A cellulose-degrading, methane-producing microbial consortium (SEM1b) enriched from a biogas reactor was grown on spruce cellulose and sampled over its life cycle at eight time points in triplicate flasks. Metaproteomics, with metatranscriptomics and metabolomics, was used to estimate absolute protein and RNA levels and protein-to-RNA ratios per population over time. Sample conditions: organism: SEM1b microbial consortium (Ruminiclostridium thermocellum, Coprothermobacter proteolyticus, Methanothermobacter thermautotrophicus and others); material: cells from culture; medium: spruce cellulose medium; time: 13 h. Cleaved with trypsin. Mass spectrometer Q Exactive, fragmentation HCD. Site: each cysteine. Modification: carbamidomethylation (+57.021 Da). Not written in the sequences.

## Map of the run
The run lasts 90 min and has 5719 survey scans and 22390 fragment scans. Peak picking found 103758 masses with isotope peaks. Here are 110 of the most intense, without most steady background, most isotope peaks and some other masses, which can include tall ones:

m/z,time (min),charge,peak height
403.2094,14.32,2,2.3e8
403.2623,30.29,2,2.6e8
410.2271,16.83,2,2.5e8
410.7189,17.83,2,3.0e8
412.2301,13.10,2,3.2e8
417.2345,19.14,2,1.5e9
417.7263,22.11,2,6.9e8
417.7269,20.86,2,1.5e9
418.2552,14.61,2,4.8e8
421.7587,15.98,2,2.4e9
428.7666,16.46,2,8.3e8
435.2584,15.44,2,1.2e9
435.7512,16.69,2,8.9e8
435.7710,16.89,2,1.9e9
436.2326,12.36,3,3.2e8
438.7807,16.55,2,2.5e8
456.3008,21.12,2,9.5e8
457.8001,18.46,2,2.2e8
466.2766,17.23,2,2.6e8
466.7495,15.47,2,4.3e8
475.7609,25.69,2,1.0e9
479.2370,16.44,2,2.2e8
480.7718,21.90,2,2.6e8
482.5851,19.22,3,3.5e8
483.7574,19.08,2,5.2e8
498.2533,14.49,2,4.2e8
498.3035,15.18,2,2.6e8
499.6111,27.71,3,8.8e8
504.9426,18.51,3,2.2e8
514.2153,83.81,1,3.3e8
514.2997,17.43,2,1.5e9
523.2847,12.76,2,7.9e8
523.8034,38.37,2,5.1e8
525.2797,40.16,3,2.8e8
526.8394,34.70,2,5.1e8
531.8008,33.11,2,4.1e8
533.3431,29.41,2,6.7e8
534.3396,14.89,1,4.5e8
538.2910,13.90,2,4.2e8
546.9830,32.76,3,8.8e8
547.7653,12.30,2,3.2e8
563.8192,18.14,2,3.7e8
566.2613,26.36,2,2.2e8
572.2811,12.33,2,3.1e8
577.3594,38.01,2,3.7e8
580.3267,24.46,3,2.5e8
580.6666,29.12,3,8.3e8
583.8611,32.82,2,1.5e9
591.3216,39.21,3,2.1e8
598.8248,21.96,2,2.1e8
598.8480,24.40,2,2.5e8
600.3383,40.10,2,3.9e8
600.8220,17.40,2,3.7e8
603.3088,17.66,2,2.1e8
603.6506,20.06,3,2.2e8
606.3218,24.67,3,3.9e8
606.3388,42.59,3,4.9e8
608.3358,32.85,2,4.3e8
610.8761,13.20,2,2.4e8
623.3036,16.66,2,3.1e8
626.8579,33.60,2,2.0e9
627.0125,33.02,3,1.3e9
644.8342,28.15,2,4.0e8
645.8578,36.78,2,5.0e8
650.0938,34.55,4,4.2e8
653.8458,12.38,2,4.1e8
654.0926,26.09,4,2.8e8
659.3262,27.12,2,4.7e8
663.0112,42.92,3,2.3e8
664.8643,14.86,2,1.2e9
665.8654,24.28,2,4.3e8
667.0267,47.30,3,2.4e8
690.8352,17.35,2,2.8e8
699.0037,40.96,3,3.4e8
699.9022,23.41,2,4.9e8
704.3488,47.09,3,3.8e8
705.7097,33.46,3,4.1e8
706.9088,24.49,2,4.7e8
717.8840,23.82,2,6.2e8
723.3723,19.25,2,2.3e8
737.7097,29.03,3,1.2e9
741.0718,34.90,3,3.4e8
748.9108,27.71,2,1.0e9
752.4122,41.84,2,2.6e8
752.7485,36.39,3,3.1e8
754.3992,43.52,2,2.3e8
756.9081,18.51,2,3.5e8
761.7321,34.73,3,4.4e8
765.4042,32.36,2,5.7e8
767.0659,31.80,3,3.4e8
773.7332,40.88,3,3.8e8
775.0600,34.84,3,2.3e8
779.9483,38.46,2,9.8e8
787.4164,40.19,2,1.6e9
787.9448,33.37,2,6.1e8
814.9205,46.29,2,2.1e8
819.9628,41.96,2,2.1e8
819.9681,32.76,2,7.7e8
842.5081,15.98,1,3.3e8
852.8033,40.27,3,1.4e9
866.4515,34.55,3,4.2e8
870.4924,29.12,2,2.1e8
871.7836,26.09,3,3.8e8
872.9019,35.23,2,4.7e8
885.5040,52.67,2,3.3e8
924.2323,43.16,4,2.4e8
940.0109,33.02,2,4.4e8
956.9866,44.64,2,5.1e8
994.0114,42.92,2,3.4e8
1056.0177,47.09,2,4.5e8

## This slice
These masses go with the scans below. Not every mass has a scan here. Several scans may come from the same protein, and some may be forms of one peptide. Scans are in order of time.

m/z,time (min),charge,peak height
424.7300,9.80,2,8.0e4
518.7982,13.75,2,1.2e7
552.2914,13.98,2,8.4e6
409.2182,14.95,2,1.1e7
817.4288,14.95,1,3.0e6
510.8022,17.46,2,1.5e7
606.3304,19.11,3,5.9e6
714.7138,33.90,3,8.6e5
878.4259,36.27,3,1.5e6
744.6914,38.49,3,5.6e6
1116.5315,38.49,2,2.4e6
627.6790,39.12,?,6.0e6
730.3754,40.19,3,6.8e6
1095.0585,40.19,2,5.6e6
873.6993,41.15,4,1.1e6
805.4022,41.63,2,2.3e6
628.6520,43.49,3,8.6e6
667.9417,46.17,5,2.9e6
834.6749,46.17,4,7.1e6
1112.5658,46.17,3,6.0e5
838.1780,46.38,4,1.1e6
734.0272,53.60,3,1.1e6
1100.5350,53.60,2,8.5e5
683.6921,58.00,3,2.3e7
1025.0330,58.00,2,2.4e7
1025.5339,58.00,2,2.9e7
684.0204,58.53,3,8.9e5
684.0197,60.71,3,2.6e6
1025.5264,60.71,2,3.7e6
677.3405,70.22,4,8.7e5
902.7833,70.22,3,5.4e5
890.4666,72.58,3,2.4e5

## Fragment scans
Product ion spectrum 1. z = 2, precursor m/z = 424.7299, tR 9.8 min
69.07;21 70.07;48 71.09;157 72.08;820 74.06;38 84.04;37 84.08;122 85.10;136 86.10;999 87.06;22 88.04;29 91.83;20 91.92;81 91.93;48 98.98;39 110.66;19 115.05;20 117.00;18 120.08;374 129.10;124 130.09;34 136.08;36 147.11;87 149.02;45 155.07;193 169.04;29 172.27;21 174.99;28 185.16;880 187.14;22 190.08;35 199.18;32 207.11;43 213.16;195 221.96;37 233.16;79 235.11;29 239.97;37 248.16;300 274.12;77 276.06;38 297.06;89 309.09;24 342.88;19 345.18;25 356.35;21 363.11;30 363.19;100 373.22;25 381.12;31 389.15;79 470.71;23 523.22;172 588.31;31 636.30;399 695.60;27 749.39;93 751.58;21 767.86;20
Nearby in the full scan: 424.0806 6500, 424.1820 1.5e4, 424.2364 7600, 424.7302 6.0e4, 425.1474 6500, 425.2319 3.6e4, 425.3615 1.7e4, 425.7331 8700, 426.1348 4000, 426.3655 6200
First choice: VILCDTK (prob. 0.99)
Ions assigned:
m/z 147.11: y1
m/z 248.16: y2
m/z 363.19: y3
m/z 523.22: y4
m/z 636.30: y5
m/z 749.39: y6
m/z 213.16: b2
m/z 129.10: y1-H2O
m/z 130.09: y1-NH3
m/z 345.18: y3-H2O
m/z 185.16: a2
m/z 274.12: internal LC
m/z 276.06: internal CD
m/z 389.15: internal LCD
m/z 72.08: imm. V
m/z 74.06: imm. T
m/z 84.08: imm. K-NH3
m/z 86.10: imm. L/I
m/z 88.04: imm. D

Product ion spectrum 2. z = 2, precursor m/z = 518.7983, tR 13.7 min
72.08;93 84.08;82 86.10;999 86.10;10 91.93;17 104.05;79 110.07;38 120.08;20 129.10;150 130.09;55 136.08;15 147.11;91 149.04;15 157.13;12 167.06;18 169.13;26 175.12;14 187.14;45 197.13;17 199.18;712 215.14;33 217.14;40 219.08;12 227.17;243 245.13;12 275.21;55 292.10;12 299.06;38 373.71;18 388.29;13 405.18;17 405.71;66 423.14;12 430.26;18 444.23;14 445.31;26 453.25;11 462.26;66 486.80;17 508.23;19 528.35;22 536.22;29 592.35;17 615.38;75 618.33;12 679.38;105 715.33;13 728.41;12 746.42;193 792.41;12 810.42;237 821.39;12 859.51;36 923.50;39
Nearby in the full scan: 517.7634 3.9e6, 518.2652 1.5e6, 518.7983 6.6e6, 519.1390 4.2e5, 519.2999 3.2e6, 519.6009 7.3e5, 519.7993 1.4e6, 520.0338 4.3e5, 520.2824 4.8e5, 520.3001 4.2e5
First choice: LLMSM[Oxidation]GLKK (prob. 0.99)
Ions assigned:
m/z 147.11: y1
m/z 275.21: y2
m/z 388.29: y3
m/z 445.31: y4
m/z 592.35: y5
m/z 679.38: y6
m/z 810.42: y7
m/z 405.71: y7++
m/z 923.50: y8
m/z 462.26: y8++
m/z 227.17: b2
m/z 129.10: y1-H2O
m/z 130.09: y1-NH3
m/z 528.35: y5-CH4SO
m/z 615.38: y6-CH4SO
m/z 746.42: y7-CH4SO
m/z 792.41: y7-H2O
m/z 373.71: y7-CH4SO++
m/z 859.51: y8-CH4SO
m/z 430.26: y8-CH4SO++
m/z 453.25: y8-H2O++
m/z 199.18: a2
m/z 486.80: p-CH4SO++
m/z 217.14: internal LM-CO
m/z 219.08: internal MS
m/z 245.13: internal LM
m/z 292.10: internal SM[Oxidation]G
m/z 405.18: internal SM[Oxidation]GL
m/z 423.14: internal MSM[Oxidation]G
m/z 84.08: imm. K-NH3
m/z 86.10: imm. L/I
m/z 104.05: imm. M

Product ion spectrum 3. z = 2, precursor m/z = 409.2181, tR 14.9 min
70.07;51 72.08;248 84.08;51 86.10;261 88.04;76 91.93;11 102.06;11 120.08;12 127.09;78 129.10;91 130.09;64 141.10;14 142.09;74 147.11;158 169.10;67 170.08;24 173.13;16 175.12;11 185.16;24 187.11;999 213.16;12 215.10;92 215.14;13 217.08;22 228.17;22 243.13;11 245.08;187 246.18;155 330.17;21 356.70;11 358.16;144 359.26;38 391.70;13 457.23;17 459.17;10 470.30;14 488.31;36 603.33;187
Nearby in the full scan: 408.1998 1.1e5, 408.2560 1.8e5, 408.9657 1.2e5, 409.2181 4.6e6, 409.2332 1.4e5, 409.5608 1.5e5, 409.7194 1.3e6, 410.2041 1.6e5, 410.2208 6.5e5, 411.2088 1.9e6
First choice: DVDEIVK (prob. 0.99)
Ions assigned:
m/z 147.11: y1
m/z 246.18: y2
m/z 359.26: y3
m/z 488.31: y4
m/z 603.33: y5
m/z 215.10: b2
m/z 459.17: b4
m/z 129.10: y1-H2O
m/z 130.09: y1-NH3
m/z 228.17: y2-H2O
m/z 470.30: y4-H2O
m/z 88.04: a1
m/z 187.11: a2
m/z 185.16: internal IV-CO
m/z 213.16: internal IV
m/z 215.14: internal EI-CO
m/z 217.08: internal DE-CO
m/z 243.13: internal EI
m/z 245.08: internal DE
m/z 358.16: internal DEI
m/z 457.23: internal VDEI
m/z 72.08: imm. V
m/z 84.08: imm. K-NH3
m/z 86.10: imm. L/I
m/z 102.06: imm. E

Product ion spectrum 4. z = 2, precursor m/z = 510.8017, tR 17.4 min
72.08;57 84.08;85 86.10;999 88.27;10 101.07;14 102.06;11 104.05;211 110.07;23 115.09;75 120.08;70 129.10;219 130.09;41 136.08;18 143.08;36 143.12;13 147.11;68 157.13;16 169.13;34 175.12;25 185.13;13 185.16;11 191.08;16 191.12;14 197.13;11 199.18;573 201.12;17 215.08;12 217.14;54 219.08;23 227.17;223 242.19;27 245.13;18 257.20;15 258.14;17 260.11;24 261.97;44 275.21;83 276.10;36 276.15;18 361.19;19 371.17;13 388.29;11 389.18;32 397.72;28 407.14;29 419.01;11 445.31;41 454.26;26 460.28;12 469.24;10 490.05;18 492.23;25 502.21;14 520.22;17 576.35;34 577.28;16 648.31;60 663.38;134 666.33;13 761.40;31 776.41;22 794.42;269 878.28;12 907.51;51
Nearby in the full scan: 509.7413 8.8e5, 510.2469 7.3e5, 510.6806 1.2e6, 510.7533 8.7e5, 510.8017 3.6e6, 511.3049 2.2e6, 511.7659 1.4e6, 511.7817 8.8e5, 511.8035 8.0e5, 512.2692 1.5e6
Against scan 2, the neutral mass is about 15.99 Da lighter. Recurring here: scan 2's b2, y1, y2, y3 and y4. Moved by the same mass, divided by the ion's charge: that scan's y5 to 576.35, y6 to 663.38, y7 to 794.42, y7++ to 397.72, y8 to 907.51.
First choice: LLMSMGLKK (prob. 0.99)
Ions assigned:
m/z 147.11: y1
m/z 275.21: y2
m/z 388.29: y3
m/z 445.31: y4
m/z 576.35: y5
m/z 663.38: y6
m/z 794.42: y7
m/z 397.72: y7++
m/z 907.51: y8
m/z 454.26: y8++
m/z 227.17: b2
m/z 129.10: y1-H2O
m/z 130.09: y1-NH3
m/z 257.20: y2-H2O
m/z 776.41: y7-H2O
m/z 199.18: a2
m/z 191.08: internal MS-CO
m/z 217.14: internal LM-CO
m/z 219.08: internal MS
m/z 242.19: internal LK
m/z 245.13: internal LM
m/z 276.10: internal SMG
m/z 389.18: internal SMGL
m/z 407.14: internal MSMG
m/z 84.08: imm. K-NH3
m/z 86.10: imm. L/I
m/z 104.05: imm. M

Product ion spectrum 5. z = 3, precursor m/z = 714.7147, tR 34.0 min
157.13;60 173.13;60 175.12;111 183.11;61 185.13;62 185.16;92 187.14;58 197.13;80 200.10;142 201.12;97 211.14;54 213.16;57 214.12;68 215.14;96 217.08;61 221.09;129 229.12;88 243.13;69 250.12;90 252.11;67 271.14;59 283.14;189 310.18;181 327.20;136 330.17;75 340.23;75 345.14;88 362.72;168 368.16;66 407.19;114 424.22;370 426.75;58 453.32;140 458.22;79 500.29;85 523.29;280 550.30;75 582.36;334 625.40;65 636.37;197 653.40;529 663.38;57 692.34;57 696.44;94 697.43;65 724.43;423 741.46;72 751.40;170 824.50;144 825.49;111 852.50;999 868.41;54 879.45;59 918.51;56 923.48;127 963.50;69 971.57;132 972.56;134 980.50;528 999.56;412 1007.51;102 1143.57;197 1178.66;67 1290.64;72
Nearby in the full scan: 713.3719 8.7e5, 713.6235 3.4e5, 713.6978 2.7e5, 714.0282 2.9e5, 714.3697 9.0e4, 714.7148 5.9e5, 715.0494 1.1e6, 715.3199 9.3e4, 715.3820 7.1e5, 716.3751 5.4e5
First choice: no reliable match

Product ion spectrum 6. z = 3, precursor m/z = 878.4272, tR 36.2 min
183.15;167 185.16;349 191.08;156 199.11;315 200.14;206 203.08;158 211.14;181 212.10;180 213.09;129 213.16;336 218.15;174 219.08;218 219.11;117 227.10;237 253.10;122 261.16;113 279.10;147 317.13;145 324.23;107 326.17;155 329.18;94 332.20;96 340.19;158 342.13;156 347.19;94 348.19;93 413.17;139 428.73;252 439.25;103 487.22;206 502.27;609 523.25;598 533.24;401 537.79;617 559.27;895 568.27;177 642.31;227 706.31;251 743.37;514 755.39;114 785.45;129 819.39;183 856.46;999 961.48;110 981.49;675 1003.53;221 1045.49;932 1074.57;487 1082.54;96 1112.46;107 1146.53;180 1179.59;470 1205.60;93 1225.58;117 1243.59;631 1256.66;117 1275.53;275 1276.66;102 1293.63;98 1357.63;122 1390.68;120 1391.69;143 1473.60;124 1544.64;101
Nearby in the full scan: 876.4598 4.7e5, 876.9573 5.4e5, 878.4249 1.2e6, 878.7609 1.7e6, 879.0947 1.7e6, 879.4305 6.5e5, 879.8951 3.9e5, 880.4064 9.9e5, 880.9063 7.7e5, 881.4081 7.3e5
First choice: SMAKDPIIFAMANPTPEIM[Oxidation]PDEAK (prob. 0.99)
Ions assigned:
m/z 218.15: y2
m/z 347.19: y3
m/z 559.27: y5
m/z 706.31: y6
m/z 819.39: y7
m/z 1045.49: y9
m/z 523.25: y9++
m/z 1146.53: y10
m/z 1243.59: y11
m/z 1357.63: y12
m/z 219.08: b2
m/z 533.24: b5
m/z 743.37: b7
m/z 856.46: b8
m/z 428.73: b8++
m/z 1003.53: b9
m/z 502.27: b9++
m/z 1074.57: b10
m/z 537.79: b10++
m/z 1205.60: b11
m/z 1390.68: b13
m/z 200.14: y2-H2O
m/z 329.18: y3-H2O
m/z 642.31: y6-CH4SO
m/z 755.39: y7-CH4SO
m/z 981.49: y9-CH4SO
m/z 1082.54: y10-CH4SO
m/z 1179.59: y11-CH4SO
m/z 1225.58: y11-H2O
m/z 1293.63: y12-CH4SO
m/z 191.08: a2
m/z 183.15: internal PI-CO
m/z 199.11: internal PT
m/z 203.08: internal MA
m/z 211.14: internal PI
m/z 212.10: internal NP
m/z 213.09: internal DP
m/z 219.11: internal FA
m/z 227.10: internal PE
m/z 261.16: internal IF
m/z 317.13: internal MAN
m/z 324.23: internal PII
m/z 326.17: internal DPI
m/z 332.20: internal IFA
m/z 340.19: internal PEI
m/z 342.13: internal PDE
m/z 413.17: internal PDEA
m/z 439.25: internal DPII
m/z 487.22: internal PEIM[Oxidation]
m/z 1391.69: b13 iso1

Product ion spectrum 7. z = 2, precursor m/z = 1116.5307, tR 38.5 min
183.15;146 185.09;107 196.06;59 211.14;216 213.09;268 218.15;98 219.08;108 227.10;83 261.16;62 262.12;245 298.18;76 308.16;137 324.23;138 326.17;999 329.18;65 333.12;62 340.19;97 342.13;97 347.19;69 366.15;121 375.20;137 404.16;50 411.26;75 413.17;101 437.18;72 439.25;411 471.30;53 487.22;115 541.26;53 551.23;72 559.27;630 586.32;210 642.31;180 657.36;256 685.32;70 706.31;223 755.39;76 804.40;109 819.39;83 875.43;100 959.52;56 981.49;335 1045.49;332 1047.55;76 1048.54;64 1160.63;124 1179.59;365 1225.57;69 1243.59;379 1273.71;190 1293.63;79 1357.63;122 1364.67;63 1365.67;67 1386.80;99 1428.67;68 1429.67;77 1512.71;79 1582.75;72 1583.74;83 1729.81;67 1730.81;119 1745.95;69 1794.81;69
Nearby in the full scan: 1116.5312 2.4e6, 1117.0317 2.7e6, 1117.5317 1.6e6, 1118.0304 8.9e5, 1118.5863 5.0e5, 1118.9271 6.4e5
Against scan 6, the neutral mass is about 401.21 Da lighter. Recurring here: scan 6's y2, y3, y5, y6, y7, y9, y11 and y12. Moved by the same mass: scan 6's b11 to 804.40 (b7 here).
First choice: DPIIFAM[Oxidation]ANPTPEIM[Oxidation]PDEAK (prob. 0.99)
Ions assigned:
m/z 218.15: y2
m/z 347.19: y3
m/z 559.27: y5
m/z 706.31: y6
m/z 819.39: y7
m/z 1045.49: y9
m/z 1243.59: y11
m/z 1357.63: y12
m/z 1428.67: y13
m/z 213.09: b2
m/z 326.17: b3
m/z 439.25: b4
m/z 586.32: b5
m/z 657.36: b6
m/z 804.40: b7
m/z 875.43: b8
m/z 329.18: y3-H2O
m/z 541.26: y5-H2O
m/z 642.31: y6-CH4SO
m/z 755.39: y7-CH4SO
m/z 981.49: y9-CH4SO
m/z 1179.59: y11-CH4SO
m/z 1225.57: y11-H2O
m/z 1293.63: y12-CH4SO
m/z 1364.67: y13-CH4SO
m/z 1582.75: y15-CH4SO
m/z 1729.81: y16-CH4SO
m/z 308.16: b3-H2O
m/z 185.09: a2
m/z 298.18: a3
m/z 411.26: a4
m/z 183.15: internal PI-CO
m/z 211.14: internal PI
m/z 219.08: internal AM[Oxidation]
m/z 227.10: internal PE
m/z 261.16: internal IF
m/z 324.23: internal PII
m/z 333.12: internal M[Oxidation]AN
m/z 340.19: internal PEI
m/z 342.13: internal PDE
m/z 366.15: internal FAM[Oxidation]
m/z 404.16: internal AM[Oxidation]AN
m/z 413.17: internal PDEA
m/z 437.18: internal FAM[Oxidation]A
m/z 471.30: internal PIIF
m/z 487.22: internal PEIM[Oxidation]
m/z 685.32: internal PTPEIM[Oxidation]
m/z 1365.67: y13-CH4SO iso1
m/z 1429.67: y13 iso1
m/z 1583.74: y15-CH4SO iso1
m/z 1730.81: y16-CH4SO iso1

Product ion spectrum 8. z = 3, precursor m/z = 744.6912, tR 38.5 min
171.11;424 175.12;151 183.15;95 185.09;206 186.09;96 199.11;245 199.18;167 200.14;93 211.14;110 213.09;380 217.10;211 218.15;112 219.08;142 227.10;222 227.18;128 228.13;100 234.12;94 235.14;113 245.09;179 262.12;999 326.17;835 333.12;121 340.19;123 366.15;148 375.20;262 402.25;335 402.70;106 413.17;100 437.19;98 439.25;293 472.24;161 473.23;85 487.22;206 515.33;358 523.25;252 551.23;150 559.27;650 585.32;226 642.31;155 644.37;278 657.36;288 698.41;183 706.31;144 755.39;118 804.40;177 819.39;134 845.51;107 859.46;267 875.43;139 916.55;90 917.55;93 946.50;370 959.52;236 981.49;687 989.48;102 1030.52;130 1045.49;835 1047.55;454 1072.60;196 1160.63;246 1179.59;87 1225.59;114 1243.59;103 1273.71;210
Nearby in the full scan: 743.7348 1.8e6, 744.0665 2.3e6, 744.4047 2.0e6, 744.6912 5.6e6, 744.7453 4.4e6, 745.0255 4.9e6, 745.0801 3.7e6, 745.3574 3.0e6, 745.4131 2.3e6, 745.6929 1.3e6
The same neutral mass as scan 7, at another charge and at about the same time. The peaks in common include scan 7's b7, b8, y2, y5, y6, y7, y9 and y11.
First choice: DPIIFAM[Oxidation]ANPTPEIM[Oxidation]PDEAK (prob. 0.99)
Ions assigned:
m/z 218.15: y2
m/z 559.27: y5
m/z 706.31: y6
m/z 819.39: y7
m/z 1045.49: y9
m/z 523.25: y9++
m/z 1243.59: y11
m/z 213.09: b2
m/z 326.17: b3
m/z 439.25: b4
m/z 657.36: b6
m/z 804.40: b7
m/z 875.43: b8
m/z 989.48: b9
m/z 200.14: y2-H2O
m/z 642.31: y6-CH4SO
m/z 755.39: y7-CH4SO
m/z 981.49: y9-CH4SO
m/z 1179.59: y11-CH4SO
m/z 1225.59: y11-H2O
m/z 185.09: a2
m/z 333.12: internal M[Oxidation]AN
m/z 340.19: internal PEI
m/z 366.15: internal FAM[Oxidation]
m/z 413.17: internal PDEA
m/z 437.19: internal FAM[Oxidation]A
m/z 487.22: internal PEIM[Oxidation]
Probably co-isolated: FNIIDDKIIITSNTEIGAVR [z=3] - y1 175.12, b2 262.12, b3 375.20, y4 402.25, y5 515.33, y6 644.37, y8 859.46, y9 946.50, b8 959.52, y10 1047.55, b9 1072.60, y11 1160.63, y12 1273.71

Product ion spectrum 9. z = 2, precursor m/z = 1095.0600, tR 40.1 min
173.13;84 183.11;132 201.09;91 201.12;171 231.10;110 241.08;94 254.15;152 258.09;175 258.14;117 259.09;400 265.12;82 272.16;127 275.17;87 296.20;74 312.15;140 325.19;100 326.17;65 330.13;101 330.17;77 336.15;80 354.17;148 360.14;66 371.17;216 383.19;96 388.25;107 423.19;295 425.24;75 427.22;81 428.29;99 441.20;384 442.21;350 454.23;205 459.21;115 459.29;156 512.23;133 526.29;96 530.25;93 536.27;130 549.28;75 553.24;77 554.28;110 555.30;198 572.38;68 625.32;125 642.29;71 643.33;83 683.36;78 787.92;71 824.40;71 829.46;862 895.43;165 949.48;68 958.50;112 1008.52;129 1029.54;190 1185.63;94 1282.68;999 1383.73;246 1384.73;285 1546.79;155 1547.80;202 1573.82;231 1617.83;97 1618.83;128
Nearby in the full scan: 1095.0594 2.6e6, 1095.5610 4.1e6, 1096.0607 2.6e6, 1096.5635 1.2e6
First choice: EELSLAYTPGVAEPCLAIQK (prob. 0.99)
Ions assigned:
m/z 275.17: y2
m/z 388.25: y3
m/z 459.29: y4
m/z 572.38: y5
m/z 829.46: y7
m/z 958.50: y8
m/z 1029.54: y9
m/z 1185.63: y11
m/z 1282.68: y12
m/z 1383.73: y13
m/z 1546.79: y14
m/z 1617.83: y15
m/z 259.09: b2
m/z 459.21: b4
m/z 643.33: b6
m/z 258.14: y2-NH3
m/z 241.08: b2-H2O
m/z 354.17: b3-H2O
m/z 441.20: b4-H2O
m/z 554.28: b5-H2O
m/z 625.32: b6-H2O
m/z 231.10: a2
m/z 173.13: internal LS-CO
m/z 183.11: internal LS-H2O
m/z 201.09: internal AE
m/z 201.12: internal LS
m/z 254.15: internal PGV
m/z 258.09: internal PC
m/z 265.12: internal YT
m/z 272.16: internal SLA
m/z 312.15: internal ELS-H2O
m/z 325.19: internal PGVA
m/z 330.17: internal ELS
m/z 336.15: internal AYT
m/z 371.17: internal PCL
m/z 442.21: internal PCLA
m/z 454.23: internal PGVAE
m/z 555.30: internal PCLAI
m/z 683.36: internal PCLAIQ
m/z 1384.73: y13 iso1
m/z 1547.80: y14 iso1
m/z 1618.83: y15 iso1

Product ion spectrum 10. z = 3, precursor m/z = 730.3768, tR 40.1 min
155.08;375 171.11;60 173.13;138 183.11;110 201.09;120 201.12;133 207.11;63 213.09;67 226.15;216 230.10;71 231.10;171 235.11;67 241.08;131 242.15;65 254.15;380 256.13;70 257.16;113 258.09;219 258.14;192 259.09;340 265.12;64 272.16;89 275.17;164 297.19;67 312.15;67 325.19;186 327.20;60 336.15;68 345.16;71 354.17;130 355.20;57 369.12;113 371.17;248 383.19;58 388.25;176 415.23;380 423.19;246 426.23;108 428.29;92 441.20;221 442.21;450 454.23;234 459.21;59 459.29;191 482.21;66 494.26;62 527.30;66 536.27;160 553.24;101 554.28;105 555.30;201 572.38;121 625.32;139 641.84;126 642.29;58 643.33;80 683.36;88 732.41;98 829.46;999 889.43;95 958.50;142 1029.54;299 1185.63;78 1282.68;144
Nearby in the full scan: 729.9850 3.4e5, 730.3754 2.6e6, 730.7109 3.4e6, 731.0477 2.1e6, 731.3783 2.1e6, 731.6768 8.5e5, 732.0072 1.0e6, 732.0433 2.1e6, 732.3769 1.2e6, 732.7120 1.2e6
Same neutral mass as scan 9, at another charge and at about the same time. Shared peaks include scan 9's y3, y4, y5, y7, y8, y9, y11 and y12.
First choice: EELSLAYTPGVAEPCLAIQK (prob. 0.99)
Ions assigned:
m/z 275.17: y2
m/z 388.25: y3
m/z 459.29: y4
m/z 572.38: y5
m/z 732.41: y6
m/z 829.46: y7
m/z 415.23: y7++
m/z 958.50: y8
m/z 1029.54: y9
m/z 1185.63: y11
m/z 1282.68: y12
m/z 641.84: y12++
m/z 259.09: b2
m/z 459.21: b4
m/z 643.33: b6
m/z 257.16: y2-H2O
m/z 258.14: y2-NH3
m/z 241.08: b2-H2O
m/z 354.17: b3-H2O
m/z 441.20: b4-H2O
m/z 554.28: b5-H2O
m/z 625.32: b6-H2O
m/z 889.43: b8-H2O
m/z 231.10: a2
m/z 155.08: internal PG
m/z 171.11: internal VA
m/z 173.13: internal LS-CO
m/z 183.11: internal LS-H2O
m/z 201.09: internal AE
m/z 201.12: internal LS
m/z 207.11: internal AY-CO
m/z 230.10: internal PC-CO
m/z 235.11: internal AY
m/z 242.15: internal IQ
m/z 254.15: internal PGV
m/z 256.13: internal TPG
m/z 258.09: internal PC
m/z 265.12: internal YT
m/z 272.16: internal SLA
m/z 325.19: internal PGVA
m/z 336.15: internal AYT
m/z 345.16: internal CLA
m/z 355.20: internal TPGV
m/z 371.17: internal PCL
m/z 442.21: internal PCLA
m/z 454.23: internal PGVAE
m/z 555.30: internal PCLAI
m/z 683.36: internal PCLAIQ

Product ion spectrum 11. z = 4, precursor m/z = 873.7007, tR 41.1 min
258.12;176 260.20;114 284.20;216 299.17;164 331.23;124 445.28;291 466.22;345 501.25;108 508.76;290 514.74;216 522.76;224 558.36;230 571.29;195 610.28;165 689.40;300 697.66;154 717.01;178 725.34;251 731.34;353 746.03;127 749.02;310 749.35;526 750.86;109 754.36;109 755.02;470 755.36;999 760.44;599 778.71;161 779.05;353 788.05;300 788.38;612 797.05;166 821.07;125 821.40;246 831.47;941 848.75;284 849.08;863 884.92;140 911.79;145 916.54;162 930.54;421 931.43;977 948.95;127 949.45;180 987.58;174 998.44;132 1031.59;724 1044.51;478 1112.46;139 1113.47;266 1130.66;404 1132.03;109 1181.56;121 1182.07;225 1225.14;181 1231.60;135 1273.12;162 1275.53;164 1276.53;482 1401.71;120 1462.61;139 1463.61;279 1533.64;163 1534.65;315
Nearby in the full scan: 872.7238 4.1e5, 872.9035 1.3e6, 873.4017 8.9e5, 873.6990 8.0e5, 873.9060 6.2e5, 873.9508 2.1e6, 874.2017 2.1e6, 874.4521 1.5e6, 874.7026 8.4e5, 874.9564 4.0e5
First choice: RLKEECDIPIFHDDQHGTAVVTVAAMINALK (prob. 0.99)
Ions assigned:
m/z 260.20: y2
m/z 331.23: y3
m/z 445.28: y4
m/z 558.36: y5
m/z 689.40: y6
m/z 760.44: y7
m/z 831.47: y8
m/z 930.54: y9
m/z 1031.59: y10
m/z 1130.66: y11
m/z 931.43: b7
m/z 466.22: b7++
m/z 1044.51: b8
m/z 522.76: b8++
m/z 571.29: b9++
m/z 1401.71: b11
m/z 884.92: b14++
m/z 948.95: b15++
m/z 697.66: b17+++
m/z 731.34: b18+++
m/z 1132.03: b19++
m/z 755.02: b19+++
m/z 1181.56: b20++
m/z 788.05: b20+++
m/z 821.07: b21+++
m/z 1273.12: b22-NH3++
m/z 299.17: internal INA
m/z 755.36: b19+++ iso1
m/z 788.38: b20+++ iso1
m/z 821.40: b21+++ iso1
m/z 949.45: b15++ iso1
m/z 1182.07: b20++ iso1

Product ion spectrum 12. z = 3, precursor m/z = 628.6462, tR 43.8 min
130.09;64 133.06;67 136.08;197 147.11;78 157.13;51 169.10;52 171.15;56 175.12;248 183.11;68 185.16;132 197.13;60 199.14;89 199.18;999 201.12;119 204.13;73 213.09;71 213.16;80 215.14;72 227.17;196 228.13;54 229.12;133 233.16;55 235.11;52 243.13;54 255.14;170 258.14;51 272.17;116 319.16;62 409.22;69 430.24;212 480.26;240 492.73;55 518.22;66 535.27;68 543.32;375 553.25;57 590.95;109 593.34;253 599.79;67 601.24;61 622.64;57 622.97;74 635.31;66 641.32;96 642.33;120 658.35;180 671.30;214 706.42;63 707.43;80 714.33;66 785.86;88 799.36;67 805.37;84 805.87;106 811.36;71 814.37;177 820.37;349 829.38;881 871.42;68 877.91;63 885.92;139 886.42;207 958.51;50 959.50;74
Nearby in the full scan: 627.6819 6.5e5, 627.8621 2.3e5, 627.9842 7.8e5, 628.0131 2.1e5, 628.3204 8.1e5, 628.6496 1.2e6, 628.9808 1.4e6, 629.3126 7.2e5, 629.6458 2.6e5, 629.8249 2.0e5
First choice: LISGSFGGINLEDISAPR plus a calcium ion in place of two protons (+37.947 Da), site not determined (prob. 0.35); else LLSGSFGGINLEDISAPR with a calcium ion in place of two protons (+37.947 Da) (unlocalised) (prob. 0.05)
These differ only by I and L, which have the same mass.
Ions assigned for the first candidate:
m/z 175.12: y1
m/z 272.17: y2
m/z 430.24: y4
m/z 543.32: y5
m/z 658.35: y6
m/z 785.86: y15++
m/z 829.38: y16++
m/z 553.25: y16+++
m/z 885.92: y17++
m/z 590.95: y17+++
m/z 227.17: b2
m/z 255.14: y2-NH3
m/z 641.32: y6-NH3
m/z 518.22: y9-NH3++
m/z 820.37: y16-H2O++
m/z 199.18: a2
m/z 622.64: p-H2O+++
m/z 169.10: internal AP
m/z 183.11: internal IS-H2O
m/z 201.12: internal IS
m/z 228.13: internal IN
m/z 229.12: internal DI
m/z 235.11: internal SF
m/z 258.14: internal ISG
m/z 622.97: p-H2O+++ iso1
m/z 886.42: y17++ iso1

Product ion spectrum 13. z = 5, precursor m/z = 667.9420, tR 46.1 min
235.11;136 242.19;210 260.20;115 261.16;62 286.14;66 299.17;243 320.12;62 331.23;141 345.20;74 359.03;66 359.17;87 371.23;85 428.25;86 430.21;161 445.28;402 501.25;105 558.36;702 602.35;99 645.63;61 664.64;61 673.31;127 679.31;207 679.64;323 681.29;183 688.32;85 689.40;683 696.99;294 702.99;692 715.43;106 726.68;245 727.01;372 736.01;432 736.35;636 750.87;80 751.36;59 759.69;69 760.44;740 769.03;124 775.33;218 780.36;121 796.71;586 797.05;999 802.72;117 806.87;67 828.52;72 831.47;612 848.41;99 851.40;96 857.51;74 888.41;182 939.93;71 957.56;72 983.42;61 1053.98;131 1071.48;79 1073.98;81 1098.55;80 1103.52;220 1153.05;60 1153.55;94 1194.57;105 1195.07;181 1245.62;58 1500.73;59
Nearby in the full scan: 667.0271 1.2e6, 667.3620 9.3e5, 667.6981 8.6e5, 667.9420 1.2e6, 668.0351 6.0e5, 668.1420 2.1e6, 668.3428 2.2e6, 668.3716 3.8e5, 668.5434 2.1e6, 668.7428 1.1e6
Relative to scan 11, the neutral mass is about 156.10 Da lighter. Shared peaks include that scan's y2, y3, y4, y5, y6, y7 and y8. Moved by the same mass, divided by the ion's charge: that scan's b7 to 775.33 (b6 here), b8 to 888.41 (b7 here), b11 to 1245.62 (b10 here), b14++ to 806.87 (b13++ here), b17+++ to 645.63 (b16+++ here).
First choice: LKEECDIPIFHDDQHGTAVVTVAAMINALK (prob. 0.99)
Ions assigned:
m/z 260.20: y2
m/z 331.23: y3
m/z 445.28: y4
m/z 558.36: y5
m/z 689.40: y6
m/z 345.20: y6++
m/z 760.44: y7
m/z 831.47: y8
m/z 242.19: b2
m/z 371.23: b3
m/z 775.33: b6
m/z 888.41: b7
m/z 1098.55: b9
m/z 1245.62: b10
m/z 806.87: b13++
m/z 645.63: b16+++
m/z 679.31: b17+++
m/z 1053.98: b18++
m/z 702.99: b18+++
m/z 1103.52: b19++
m/z 736.01: b19+++
m/z 1153.05: b20++
m/z 769.03: b20+++
m/z 802.72: b21+++
m/z 428.25: y4-NH3
m/z 1194.57: b21-H2O++
m/z 1195.07: b21-NH3++
m/z 299.17: internal INA
m/z 359.17: internal MIN
m/z 430.21: internal AMIN
m/z 679.64: b17+++ iso1
m/z 736.35: b19+++ iso1
m/z 1153.55: b20++ iso1

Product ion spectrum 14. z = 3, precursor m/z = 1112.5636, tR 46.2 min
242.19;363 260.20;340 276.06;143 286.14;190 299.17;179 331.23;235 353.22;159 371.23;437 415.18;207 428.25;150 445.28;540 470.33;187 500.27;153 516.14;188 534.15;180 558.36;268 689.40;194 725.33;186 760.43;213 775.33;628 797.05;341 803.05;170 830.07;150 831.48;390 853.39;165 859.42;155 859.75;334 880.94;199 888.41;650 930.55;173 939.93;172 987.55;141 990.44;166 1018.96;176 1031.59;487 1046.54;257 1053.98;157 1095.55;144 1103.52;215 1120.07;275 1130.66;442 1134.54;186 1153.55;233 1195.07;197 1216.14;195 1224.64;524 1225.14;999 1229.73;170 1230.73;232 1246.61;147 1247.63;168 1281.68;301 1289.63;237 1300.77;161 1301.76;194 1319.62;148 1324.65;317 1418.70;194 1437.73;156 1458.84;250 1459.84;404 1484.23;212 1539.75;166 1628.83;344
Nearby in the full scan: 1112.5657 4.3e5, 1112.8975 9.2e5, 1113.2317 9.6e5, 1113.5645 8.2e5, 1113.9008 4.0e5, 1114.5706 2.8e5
Same neutral mass as scan 13, at another charge and at about the same time. The peaks in common include that scan's b19++, y2, y3, y4, y5, y6, y7 and y8.
First choice: LKEECDIPIFHDDQHGTAVVTVAAMINALK (prob. 0.99)
Ions assigned:
m/z 260.20: y2
m/z 331.23: y3
m/z 445.28: y4
m/z 558.36: y5
m/z 689.40: y6
m/z 760.43: y7
m/z 831.48: y8
m/z 930.55: y9
m/z 1031.59: y10
m/z 1130.66: y11
m/z 1229.73: y12
m/z 1300.77: y13
m/z 1458.84: y15
m/z 1224.64: y23++
m/z 1418.70: y26++
m/z 242.19: b2
m/z 371.23: b3
m/z 500.27: b4
m/z 775.33: b6
m/z 888.41: b7
m/z 1053.98: b18++
m/z 1103.52: b19++
m/z 428.25: y4-NH3
m/z 353.22: b3-H2O
m/z 1195.07: b21-NH3++
m/z 276.06: internal CD
m/z 299.17: internal INA
m/z 534.15: internal EECD
m/z 725.33: internal PIFHDD
m/z 1225.14: y23++ iso1
m/z 1230.73: y12 iso1
m/z 1301.76: y13 iso1
m/z 1459.84: y15 iso1

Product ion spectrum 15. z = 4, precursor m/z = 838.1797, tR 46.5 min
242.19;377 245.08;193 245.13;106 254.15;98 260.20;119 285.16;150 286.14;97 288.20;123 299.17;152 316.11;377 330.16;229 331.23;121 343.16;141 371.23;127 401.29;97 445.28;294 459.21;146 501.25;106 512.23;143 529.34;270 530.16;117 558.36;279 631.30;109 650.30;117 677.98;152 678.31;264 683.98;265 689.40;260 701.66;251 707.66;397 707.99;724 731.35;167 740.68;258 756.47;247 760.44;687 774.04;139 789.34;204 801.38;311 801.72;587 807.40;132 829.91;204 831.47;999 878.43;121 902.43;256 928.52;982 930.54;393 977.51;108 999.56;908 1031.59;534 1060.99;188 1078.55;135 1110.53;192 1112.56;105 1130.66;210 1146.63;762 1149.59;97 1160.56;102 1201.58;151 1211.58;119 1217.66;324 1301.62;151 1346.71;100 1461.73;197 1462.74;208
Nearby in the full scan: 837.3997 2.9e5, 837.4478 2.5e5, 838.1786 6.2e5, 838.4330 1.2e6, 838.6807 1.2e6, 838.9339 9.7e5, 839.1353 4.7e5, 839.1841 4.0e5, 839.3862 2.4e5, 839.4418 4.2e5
Against scan 13, the neutral mass is about 14.02 Da heavier. Recurring here: scan 13's b3, y2, y3, y4, y5, y6, y7 and y8. Shifted by that mass, divided by the ion's charge: that scan's b6 to 789.34, b7 to 902.43, b9 to 1112.56, b16+++ to 650.30, b17+++ to 683.98.
First choice: LKEECD[Methyl]IPIFHDDQHGTAVVTVAAMINALK (prob. 0.55); else LKEE[Methyl]CDIPIFHDDQHGTAVVTVAAMINALK (prob. 0.30); else LKE[Methyl]ECDIPIFHDDQHGTAVVTVAAMINALK (prob. 0.05)
Localization is not certain.
Ions assigned for the first candidate:
m/z 260.20: y2
m/z 331.23: y3
m/z 445.28: y4
m/z 558.36: y5
m/z 689.40: y6
m/z 760.44: y7
m/z 831.47: y8
m/z 930.54: y9
m/z 1031.59: y10
m/z 1130.66: y11
m/z 977.51: y19++
m/z 242.19: b2
m/z 371.23: b3
m/z 789.34: b6
m/z 902.43: b7
m/z 1112.56: b9
m/z 631.30: b15+++
m/z 650.30: b16+++
m/z 683.98: b17+++
m/z 1060.99: b18++
m/z 707.66: b18+++
m/z 1110.53: b19++
m/z 740.68: b19+++
m/z 1201.58: b21-H2O++
m/z 299.17: internal INA
m/z 707.99: b18+++ iso1

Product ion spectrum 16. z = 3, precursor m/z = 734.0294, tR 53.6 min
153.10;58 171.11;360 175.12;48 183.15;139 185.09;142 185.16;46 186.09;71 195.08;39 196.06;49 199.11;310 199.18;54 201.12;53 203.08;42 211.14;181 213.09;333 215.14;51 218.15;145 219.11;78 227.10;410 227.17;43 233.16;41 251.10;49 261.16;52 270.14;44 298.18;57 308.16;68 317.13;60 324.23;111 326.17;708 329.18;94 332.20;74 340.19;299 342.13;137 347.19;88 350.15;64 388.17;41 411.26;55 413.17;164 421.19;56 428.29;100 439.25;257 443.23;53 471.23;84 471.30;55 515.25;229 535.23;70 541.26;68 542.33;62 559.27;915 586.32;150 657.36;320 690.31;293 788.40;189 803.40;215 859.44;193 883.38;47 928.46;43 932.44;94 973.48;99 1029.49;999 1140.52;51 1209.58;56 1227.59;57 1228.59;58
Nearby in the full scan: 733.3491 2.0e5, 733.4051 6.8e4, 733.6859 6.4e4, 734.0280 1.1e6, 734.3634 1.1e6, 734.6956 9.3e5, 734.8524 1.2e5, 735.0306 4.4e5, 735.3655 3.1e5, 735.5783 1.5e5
Relative to scan 7, the neutral mass is about 31.98 Da lighter. Shared peaks include that scan's b2, b3, b4, b5, b6, y2, y3 and y5.
First choice: DPIIFAMANPTPEIMPDEAK (prob. 0.99)
Ions assigned:
m/z 218.15: y2
m/z 347.19: y3
m/z 559.27: y5
m/z 690.31: y6
m/z 803.40: y7
m/z 932.44: y8
m/z 1029.49: y9
m/z 515.25: y9++
m/z 1227.59: y11
m/z 213.09: b2
m/z 326.17: b3
m/z 439.25: b4
m/z 586.32: b5
m/z 657.36: b6
m/z 788.40: b7
m/z 859.44: b8
m/z 973.48: b9
m/z 201.12: y2-NH3
m/z 329.18: y3-H2O
m/z 541.26: y5-H2O
m/z 1209.58: y11-H2O
m/z 195.08: b2-H2O
m/z 308.16: b3-H2O
m/z 185.09: a2
m/z 298.18: a3
m/z 411.26: a4
m/z 171.11: internal PT-CO
m/z 183.15: internal PI-CO
m/z 186.09: internal AN
m/z 199.11: internal PT
m/z 199.18: internal II-CO
m/z 203.08: internal AM
m/z 211.14: internal PI
m/z 219.11: internal FA
m/z 227.10: internal PE
m/z 227.17: internal II
m/z 233.16: internal IF-CO
m/z 261.16: internal IF
m/z 317.13: internal MAN
m/z 324.23: internal PII
m/z 332.20: internal IFA
m/z 340.19: internal PEI
m/z 342.13: internal PDE
m/z 350.15: internal FAM
m/z 388.17: internal AMAN
m/z 413.17: internal PDEA
m/z 421.19: internal FAMA
m/z 471.23: internal PEIM
m/z 471.30: internal PIIF
m/z 542.33: internal PIIFA
m/z 1228.59: y11 iso1

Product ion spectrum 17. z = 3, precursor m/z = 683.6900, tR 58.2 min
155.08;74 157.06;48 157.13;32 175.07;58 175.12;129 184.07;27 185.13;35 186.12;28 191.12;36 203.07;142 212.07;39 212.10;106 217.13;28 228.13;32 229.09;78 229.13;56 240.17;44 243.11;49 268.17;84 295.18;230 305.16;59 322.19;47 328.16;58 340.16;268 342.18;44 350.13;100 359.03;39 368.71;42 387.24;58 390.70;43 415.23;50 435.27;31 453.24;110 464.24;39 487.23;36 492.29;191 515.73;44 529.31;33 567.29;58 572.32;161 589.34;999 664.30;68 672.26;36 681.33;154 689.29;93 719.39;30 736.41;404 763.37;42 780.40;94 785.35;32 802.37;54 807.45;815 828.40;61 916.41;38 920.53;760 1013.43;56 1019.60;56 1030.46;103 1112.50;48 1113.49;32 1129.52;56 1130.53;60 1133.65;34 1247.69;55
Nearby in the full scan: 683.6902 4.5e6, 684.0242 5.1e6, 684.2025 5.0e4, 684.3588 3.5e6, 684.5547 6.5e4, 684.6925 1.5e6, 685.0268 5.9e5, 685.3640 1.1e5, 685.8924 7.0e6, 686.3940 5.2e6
First choice: SDFPNQINNVLAFPGIFR (prob. 0.99)
Ions assigned:
m/z 175.12: y1
m/z 322.19: y2
m/z 435.27: y3
m/z 492.29: y4
m/z 589.34: y5
m/z 295.18: y5++
m/z 736.41: y6
m/z 368.71: y6++
m/z 807.45: y7
m/z 920.53: y8
m/z 1019.60: y9
m/z 1133.65: y10
m/z 1247.69: y11
m/z 203.07: b2
m/z 350.13: b3
m/z 689.29: b6
m/z 802.37: b7
m/z 916.41: b8
m/z 1030.46: b9
m/z 1129.52: b10
m/z 305.16: y2-NH3
m/z 572.32: y5-NH3
m/z 719.39: y6-NH3
m/z 672.26: b6-NH3
m/z 785.35: b7-NH3
m/z 1013.43: b9-NH3
m/z 1112.50: b10-NH3
m/z 175.07: a2
m/z 155.08: internal PG
m/z 157.13: internal LA-CO
m/z 185.13: internal LA
m/z 212.10: internal PN
m/z 228.13: internal IN
m/z 229.09: internal NN
m/z 243.11: internal NQ
m/z 268.17: internal PGI
m/z 328.16: internal NNV
m/z 340.16: internal PNQ
m/z 342.18: internal INN
m/z 415.23: internal FPGI
m/z 453.24: internal PNQI
m/z 487.23: internal FPNQ
m/z 567.29: internal PNQIN
m/z 681.33: internal PNQINN
m/z 1130.53: b10 iso1

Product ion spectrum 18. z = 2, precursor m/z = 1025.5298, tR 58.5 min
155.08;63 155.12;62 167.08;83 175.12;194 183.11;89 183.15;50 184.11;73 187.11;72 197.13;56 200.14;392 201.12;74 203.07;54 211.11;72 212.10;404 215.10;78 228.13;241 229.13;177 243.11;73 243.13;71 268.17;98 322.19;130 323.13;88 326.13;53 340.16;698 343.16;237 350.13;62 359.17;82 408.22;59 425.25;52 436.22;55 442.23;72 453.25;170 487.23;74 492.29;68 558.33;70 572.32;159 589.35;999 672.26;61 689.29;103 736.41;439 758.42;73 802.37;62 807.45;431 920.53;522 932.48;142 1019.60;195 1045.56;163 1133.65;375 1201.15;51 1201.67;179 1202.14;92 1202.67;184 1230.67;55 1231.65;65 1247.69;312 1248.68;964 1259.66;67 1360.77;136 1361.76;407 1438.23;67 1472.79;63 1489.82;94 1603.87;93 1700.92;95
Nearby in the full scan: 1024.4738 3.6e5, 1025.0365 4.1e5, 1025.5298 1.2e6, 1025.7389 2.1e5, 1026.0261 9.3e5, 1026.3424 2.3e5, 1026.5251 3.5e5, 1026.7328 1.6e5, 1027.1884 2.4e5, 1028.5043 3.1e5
Compared with scan 17, the neutral mass is about 1.00 Da heavier. Recurring here: scan 17's y2, y4, y5, y6, y7, y8, y9 and y10. Moved by the same mass: scan 17's y11 to 1248.68.
First choice: SDFPNQIN[Deamidated]NVLAFPGIFR (prob. 0.98)
Ions assigned:
m/z 175.12: y1
m/z 322.19: y2
m/z 492.29: y4
m/z 589.35: y5
m/z 736.41: y6
m/z 807.45: y7
m/z 920.53: y8
m/z 1019.60: y9
m/z 1133.65: y10
m/z 1248.68: y11
m/z 1361.76: y12
m/z 1489.82: y13
m/z 1603.87: y14
m/z 1700.92: y15
m/z 203.07: b2
m/z 350.13: b3
m/z 689.29: b6
m/z 802.37: b7
m/z 572.32: y5-NH3
m/z 1231.65: y11-NH3
m/z 1472.79: y13-NH3
m/z 672.26: b6-NH3
m/z 155.08: internal PG
m/z 184.11: internal PN-CO
m/z 212.10: internal PN
m/z 243.11: internal NQ
m/z 268.17: internal PGI
m/z 340.16: internal PNQ
m/z 343.16: internal IN[Deamidated]N
m/z 359.17: internal FPN
m/z 442.23: internal IN[Deamidated]NV
m/z 453.25: internal PNQI
m/z 487.23: internal FPNQ

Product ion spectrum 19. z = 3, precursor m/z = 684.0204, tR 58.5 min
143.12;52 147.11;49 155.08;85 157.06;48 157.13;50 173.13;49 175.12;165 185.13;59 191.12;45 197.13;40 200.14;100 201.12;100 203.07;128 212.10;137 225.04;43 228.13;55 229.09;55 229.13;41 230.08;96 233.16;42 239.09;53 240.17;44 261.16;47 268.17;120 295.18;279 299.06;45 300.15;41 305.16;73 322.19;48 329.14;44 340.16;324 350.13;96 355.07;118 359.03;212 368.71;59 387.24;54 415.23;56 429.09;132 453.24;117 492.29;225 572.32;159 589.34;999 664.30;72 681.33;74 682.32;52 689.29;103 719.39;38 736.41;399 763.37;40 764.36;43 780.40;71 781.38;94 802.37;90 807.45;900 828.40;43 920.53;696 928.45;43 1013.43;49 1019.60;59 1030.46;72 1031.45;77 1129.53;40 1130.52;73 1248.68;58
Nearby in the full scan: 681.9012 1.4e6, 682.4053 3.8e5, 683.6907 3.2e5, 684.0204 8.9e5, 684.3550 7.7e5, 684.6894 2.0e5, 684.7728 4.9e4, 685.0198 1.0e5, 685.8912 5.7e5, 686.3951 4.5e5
Same neutral mass as scan 18, in a different charge state and at about the same time. Recurring here: that scan's y2, y4, y5, y6, y7, y8, y9 and y11.
First choice: SDFPNQIN[Deamidated]NVLAFPGIFR (prob. 0.50); else SDFPNQINN[Deamidated]VLAFPGIFR (prob. 0.30); else SDFPNQINNVLAFPGIFR with an M+1 precursor (prob. 0.15)
Ions assigned for the first candidate:
m/z 175.12: y1
m/z 322.19: y2
m/z 492.29: y4
m/z 589.34: y5
m/z 295.18: y5++
m/z 736.41: y6
m/z 368.71: y6++
m/z 807.45: y7
m/z 920.53: y8
m/z 1019.60: y9
m/z 1248.68: y11
m/z 203.07: b2
m/z 350.13: b3
m/z 689.29: b6
m/z 802.37: b7
m/z 1031.45: b9
m/z 1130.52: b10
m/z 305.16: y2-NH3
m/z 572.32: y5-NH3
m/z 719.39: y6-NH3
m/z 1013.43: b9-H2O
m/z 155.08: internal PG
m/z 157.13: internal LA-CO
m/z 185.13: internal LA
m/z 212.10: internal PN
m/z 230.08: internal N[Deamidated]N
m/z 233.16: internal IF-CO
m/z 261.16: internal IF
m/z 268.17: internal PGI
m/z 329.14: internal N[Deamidated]NV
m/z 340.16: internal PNQ
m/z 415.23: internal FPGI
m/z 453.24: internal PNQI

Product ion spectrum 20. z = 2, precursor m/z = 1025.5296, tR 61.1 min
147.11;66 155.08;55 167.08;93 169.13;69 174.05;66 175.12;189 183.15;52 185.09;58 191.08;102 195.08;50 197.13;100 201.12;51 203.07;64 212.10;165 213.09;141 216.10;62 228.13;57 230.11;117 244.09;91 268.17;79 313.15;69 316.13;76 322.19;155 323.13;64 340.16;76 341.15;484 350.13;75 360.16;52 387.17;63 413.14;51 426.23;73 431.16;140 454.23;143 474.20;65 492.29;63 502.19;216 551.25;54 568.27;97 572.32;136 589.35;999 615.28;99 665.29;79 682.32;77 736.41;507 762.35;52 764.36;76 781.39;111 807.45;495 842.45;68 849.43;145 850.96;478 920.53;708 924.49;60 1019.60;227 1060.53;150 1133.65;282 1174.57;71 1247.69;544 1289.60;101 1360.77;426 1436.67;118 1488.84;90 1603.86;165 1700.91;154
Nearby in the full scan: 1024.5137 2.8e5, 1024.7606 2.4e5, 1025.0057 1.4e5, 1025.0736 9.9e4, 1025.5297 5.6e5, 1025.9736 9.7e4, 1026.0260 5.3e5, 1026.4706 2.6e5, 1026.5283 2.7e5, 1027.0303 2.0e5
The same precursor as scan 18, but 3 min later. A modification may sit on another residue here, which would move the fragments between the two sites. The peaks in common include scan 18's y5, y6, y7, y8, y9, y10, y14 and y15.
First choice: SDFPN[Deamidated]QINNVLAFPGIFR (prob. 0.95); else SDFPNQ[Deamidated]INNVLAFPGIFR (prob. 0.05)
Localization is not certain.
Ions assigned for the first candidate:
m/z 175.12: y1
m/z 322.19: y2
m/z 492.29: y4
m/z 589.35: y5
m/z 736.41: y6
m/z 807.45: y7
m/z 920.53: y8
m/z 1019.60: y9
m/z 1133.65: y10
m/z 1247.69: y11
m/z 1360.77: y12
m/z 1488.84: y13
m/z 1603.86: y14
m/z 1700.91: y15
m/z 850.96: y15++
m/z 924.49: y16++
m/z 203.07: b2
m/z 350.13: b3
m/z 572.32: y5-NH3
m/z 842.45: y15-NH3++
m/z 155.08: internal PG
m/z 185.09: internal PN[Deamidated]-CO
m/z 213.09: internal PN[Deamidated]
m/z 216.10: internal N[Deamidated]Q-CO
m/z 228.13: internal IN
m/z 244.09: internal N[Deamidated]Q
m/z 268.17: internal PGI
m/z 341.15: internal PN[Deamidated]Q
m/z 360.16: internal DFP
m/z 454.23: internal PN[Deamidated]QI
m/z 568.27: internal PN[Deamidated]QIN
m/z 682.32: internal PN[Deamidated]QINN

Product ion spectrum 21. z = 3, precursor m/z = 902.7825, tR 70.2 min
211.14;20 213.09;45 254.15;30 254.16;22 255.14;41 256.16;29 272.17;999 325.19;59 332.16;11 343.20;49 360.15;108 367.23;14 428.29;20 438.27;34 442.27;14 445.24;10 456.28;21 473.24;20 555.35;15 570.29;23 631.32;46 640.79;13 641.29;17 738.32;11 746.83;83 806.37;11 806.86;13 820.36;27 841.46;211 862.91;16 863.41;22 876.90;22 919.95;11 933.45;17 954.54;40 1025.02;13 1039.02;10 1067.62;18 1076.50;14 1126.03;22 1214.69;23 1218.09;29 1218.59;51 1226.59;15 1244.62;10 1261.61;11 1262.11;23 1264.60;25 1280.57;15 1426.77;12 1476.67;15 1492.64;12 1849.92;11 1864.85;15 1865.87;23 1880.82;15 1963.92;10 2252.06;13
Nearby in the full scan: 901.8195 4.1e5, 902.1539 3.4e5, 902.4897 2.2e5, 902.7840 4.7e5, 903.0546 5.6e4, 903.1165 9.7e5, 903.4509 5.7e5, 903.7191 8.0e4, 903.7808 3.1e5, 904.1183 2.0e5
First choice: AIASLVSDEELNPDFILPLPFDPR and a calcium ion in place of two protons (+37.947 Da), position not fixed by the fragments (prob. 0.90)
Ions assigned:
m/z 272.17: y2
m/z 631.32: y5
m/z 841.46: y7
m/z 954.54: y8
m/z 1067.62: y9
m/z 1214.69: y10
m/z 1426.77: y12
m/z 1076.50: y18++
m/z 1126.03: y19++
m/z 1261.61: y22++
m/z 256.16: b3
m/z 343.20: b4
m/z 456.28: b5
m/z 555.35: b6
m/z 1280.57: b12
m/z 1492.64: b14
m/z 1865.87: b17
m/z 254.16: y2-H2O
m/z 255.14: y2-NH3
m/z 325.19: b4-H2O
m/z 438.27: b5-H2O
m/z 428.29: a5
m/z 211.14: internal LP
m/z 213.09: internal PD
m/z 360.15: internal PDF
m/z 473.24: internal PDFI
m/z 570.29: internal PLPFD
m/z 1262.11: y22++ iso1

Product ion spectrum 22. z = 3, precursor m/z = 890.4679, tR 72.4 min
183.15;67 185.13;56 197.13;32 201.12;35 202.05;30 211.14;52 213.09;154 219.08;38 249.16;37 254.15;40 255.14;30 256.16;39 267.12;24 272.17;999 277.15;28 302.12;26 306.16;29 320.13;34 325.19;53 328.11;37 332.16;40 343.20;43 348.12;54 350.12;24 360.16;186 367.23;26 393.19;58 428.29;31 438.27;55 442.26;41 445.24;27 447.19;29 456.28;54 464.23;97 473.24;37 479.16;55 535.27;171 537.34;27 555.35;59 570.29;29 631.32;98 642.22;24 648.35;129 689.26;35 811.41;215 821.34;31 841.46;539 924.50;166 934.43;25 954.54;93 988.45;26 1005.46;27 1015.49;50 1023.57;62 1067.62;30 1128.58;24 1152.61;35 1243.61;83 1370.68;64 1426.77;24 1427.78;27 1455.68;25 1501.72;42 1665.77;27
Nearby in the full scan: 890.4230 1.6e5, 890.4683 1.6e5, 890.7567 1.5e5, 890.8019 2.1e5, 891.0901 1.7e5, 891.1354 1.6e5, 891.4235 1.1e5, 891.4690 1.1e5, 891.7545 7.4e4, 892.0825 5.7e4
Against scan 21, the neutral mass is about 36.94 Da lighter. Shared peaks include that scan's b5, b6, y2, y5, y7, y8, y9 and y12. Shifted by that mass: scan 21's b12 to 1243.61, b14 to 1455.68.
First choice: AIASLVSDEELN[Deamidated]PDFILPLPFDPR (prob. 0.55); else AIASLVSDEELNPDFILPLPFDPR with an M+1 precursor (prob. 0.45)
Deamidation and a 13C precursor both add about 1 Da.
Ions assigned for the first candidate:
m/z 272.17: y2
m/z 631.32: y5
m/z 841.46: y7
m/z 954.54: y8
m/z 1067.62: y9
m/z 1426.77: y12
m/z 185.13: b2
m/z 256.16: b3
m/z 343.20: b4
m/z 456.28: b5
m/z 555.35: b6
m/z 1015.49: b10
m/z 1128.58: b11
m/z 1243.61: b12
m/z 1455.68: b14
m/z 255.14: y2-NH3
m/z 325.19: b4-H2O
m/z 438.27: b5-H2O
m/z 537.34: b6-H2O
m/z 428.29: a5
m/z 183.15: internal LP-CO
m/z 201.12: internal SL
m/z 211.14: internal LP
m/z 213.09: internal N[Deamidated]P
m/z 328.11: internal N[Deamidated]PD
m/z 360.16: internal PDF
m/z 473.24: internal PDFI
m/z 570.29: internal PLPFD
m/z 1427.78: y12 iso1

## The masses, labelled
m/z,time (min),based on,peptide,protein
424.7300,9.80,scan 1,VILCDTK,Malic protein NAD-binding protein (A3DCA3)
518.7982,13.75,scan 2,LLMSM[Oxidation]GLKK,Malic protein NAD-binding protein (A3DCA3)
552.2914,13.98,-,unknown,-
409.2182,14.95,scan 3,DVDEIVK,Malic protein NAD-binding protein (A3DCA3)
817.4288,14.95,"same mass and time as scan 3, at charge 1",DVDEIVK,Malic protein NAD-binding protein (A3DCA3)
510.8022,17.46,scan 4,LLMSMGLKK,Malic protein NAD-binding protein (A3DCA3)
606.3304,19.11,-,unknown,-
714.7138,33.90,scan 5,unknown,-
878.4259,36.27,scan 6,SMAKDPIIFAMANPTPEIM[Oxidation]PDEAK,Malic protein NAD-binding protein (A3DCA3)
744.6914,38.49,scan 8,DPIIFAM[Oxidation]ANPTPEIM[Oxidation]PDEAK,Malic protein NAD-binding protein (A3DCA3)
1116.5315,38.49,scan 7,DPIIFAM[Oxidation]ANPTPEIM[Oxidation]PDEAK,Malic protein NAD-binding protein (A3DCA3)
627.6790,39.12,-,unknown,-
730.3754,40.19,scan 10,EELSLAYTPGVAEPCLAIQK,Malic protein NAD-binding protein (A3DCA3)
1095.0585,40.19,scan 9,EELSLAYTPGVAEPCLAIQK,Malic protein NAD-binding protein (A3DCA3)
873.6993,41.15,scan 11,RLKEECDIPIFHDDQHGTAVVTVAAMINALK,Malic protein NAD-binding protein (A3DCA3)
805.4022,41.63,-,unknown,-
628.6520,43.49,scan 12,LISGSFGGINLEDISAPR with a calcium ion in place of two protons (+37.947 Da) (unlocalised) (only a guess),"Malic protein NAD-binding protein (A3DCA3), if the peptide is right"
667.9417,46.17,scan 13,LKEECDIPIFHDDQHGTAVVTVAAMINALK,Malic protein NAD-binding protein (A3DCA3)
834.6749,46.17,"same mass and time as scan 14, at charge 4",LKEECDIPIFHDDQHGTAVVTVAAMINALK,Malic protein NAD-binding protein (A3DCA3)
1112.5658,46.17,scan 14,LKEECDIPIFHDDQHGTAVVTVAAMINALK,Malic protein NAD-binding protein (A3DCA3)
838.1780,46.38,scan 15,LKEECD[Methyl]IPIFHDDQHGTAVVTVAAMINALK (site uncertain),Malic protein NAD-binding protein (A3DCA3)
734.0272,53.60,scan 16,DPIIFAMANPTPEIMPDEAK,Malic protein NAD-binding protein (A3DCA3)
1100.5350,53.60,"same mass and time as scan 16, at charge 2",DPIIFAMANPTPEIMPDEAK,Malic protein NAD-binding protein (A3DCA3)
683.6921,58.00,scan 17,SDFPNQINNVLAFPGIFR,Malic protein NAD-binding protein (A3DCA3)
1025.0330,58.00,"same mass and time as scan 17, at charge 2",SDFPNQINNVLAFPGIFR,Malic protein NAD-binding protein (A3DCA3)
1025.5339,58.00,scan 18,SDFPNQIN[Deamidated]NVLAFPGIFR,Malic protein NAD-binding protein (A3DCA3)
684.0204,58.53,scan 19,SDFPNQIN[Deamidated]NVLAFPGIFR (modification uncertain),Malic protein NAD-binding protein (A3DCA3)
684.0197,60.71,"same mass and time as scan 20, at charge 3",SDFPN[Deamidated]QINNVLAFPGIFR (site uncertain),Malic protein NAD-binding protein (A3DCA3)
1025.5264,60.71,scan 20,SDFPN[Deamidated]QINNVLAFPGIFR (site uncertain),Malic protein NAD-binding protein (A3DCA3)
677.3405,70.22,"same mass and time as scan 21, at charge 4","AIASLVSDEELNPDFILPLPFDPR, carrying a calcium ion in place of two protons (+37.947 Da) at an undetermined site",Malic protein NAD-binding protein (A3DCA3)
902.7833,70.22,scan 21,"AIASLVSDEELNPDFILPLPFDPR plus a calcium ion in place of two protons (+37.947 Da), site not determined",Malic protein NAD-binding protein (A3DCA3)
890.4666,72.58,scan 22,AIASLVSDEELN[Deamidated]PDFILPLPFDPR (uncertain),Malic protein NAD-binding protein (A3DCA3)

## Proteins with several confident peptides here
- Scans 1, 2, 3, 4, 6, 7, 8, 9, 10, 11, 13, 14, 15, 16, 17, 18, 19, 20, 21 and 22: 10 peptides of Malic protein NAD-binding protein (Cthe_0344, A3DCA3, Acetivibrio thermocellus). These scans cover residues 30-49, 112-118, 146-176, 202-217, 273-296, 308-325 and 346-369 of its 390 residues. Scan 12 may belong here too.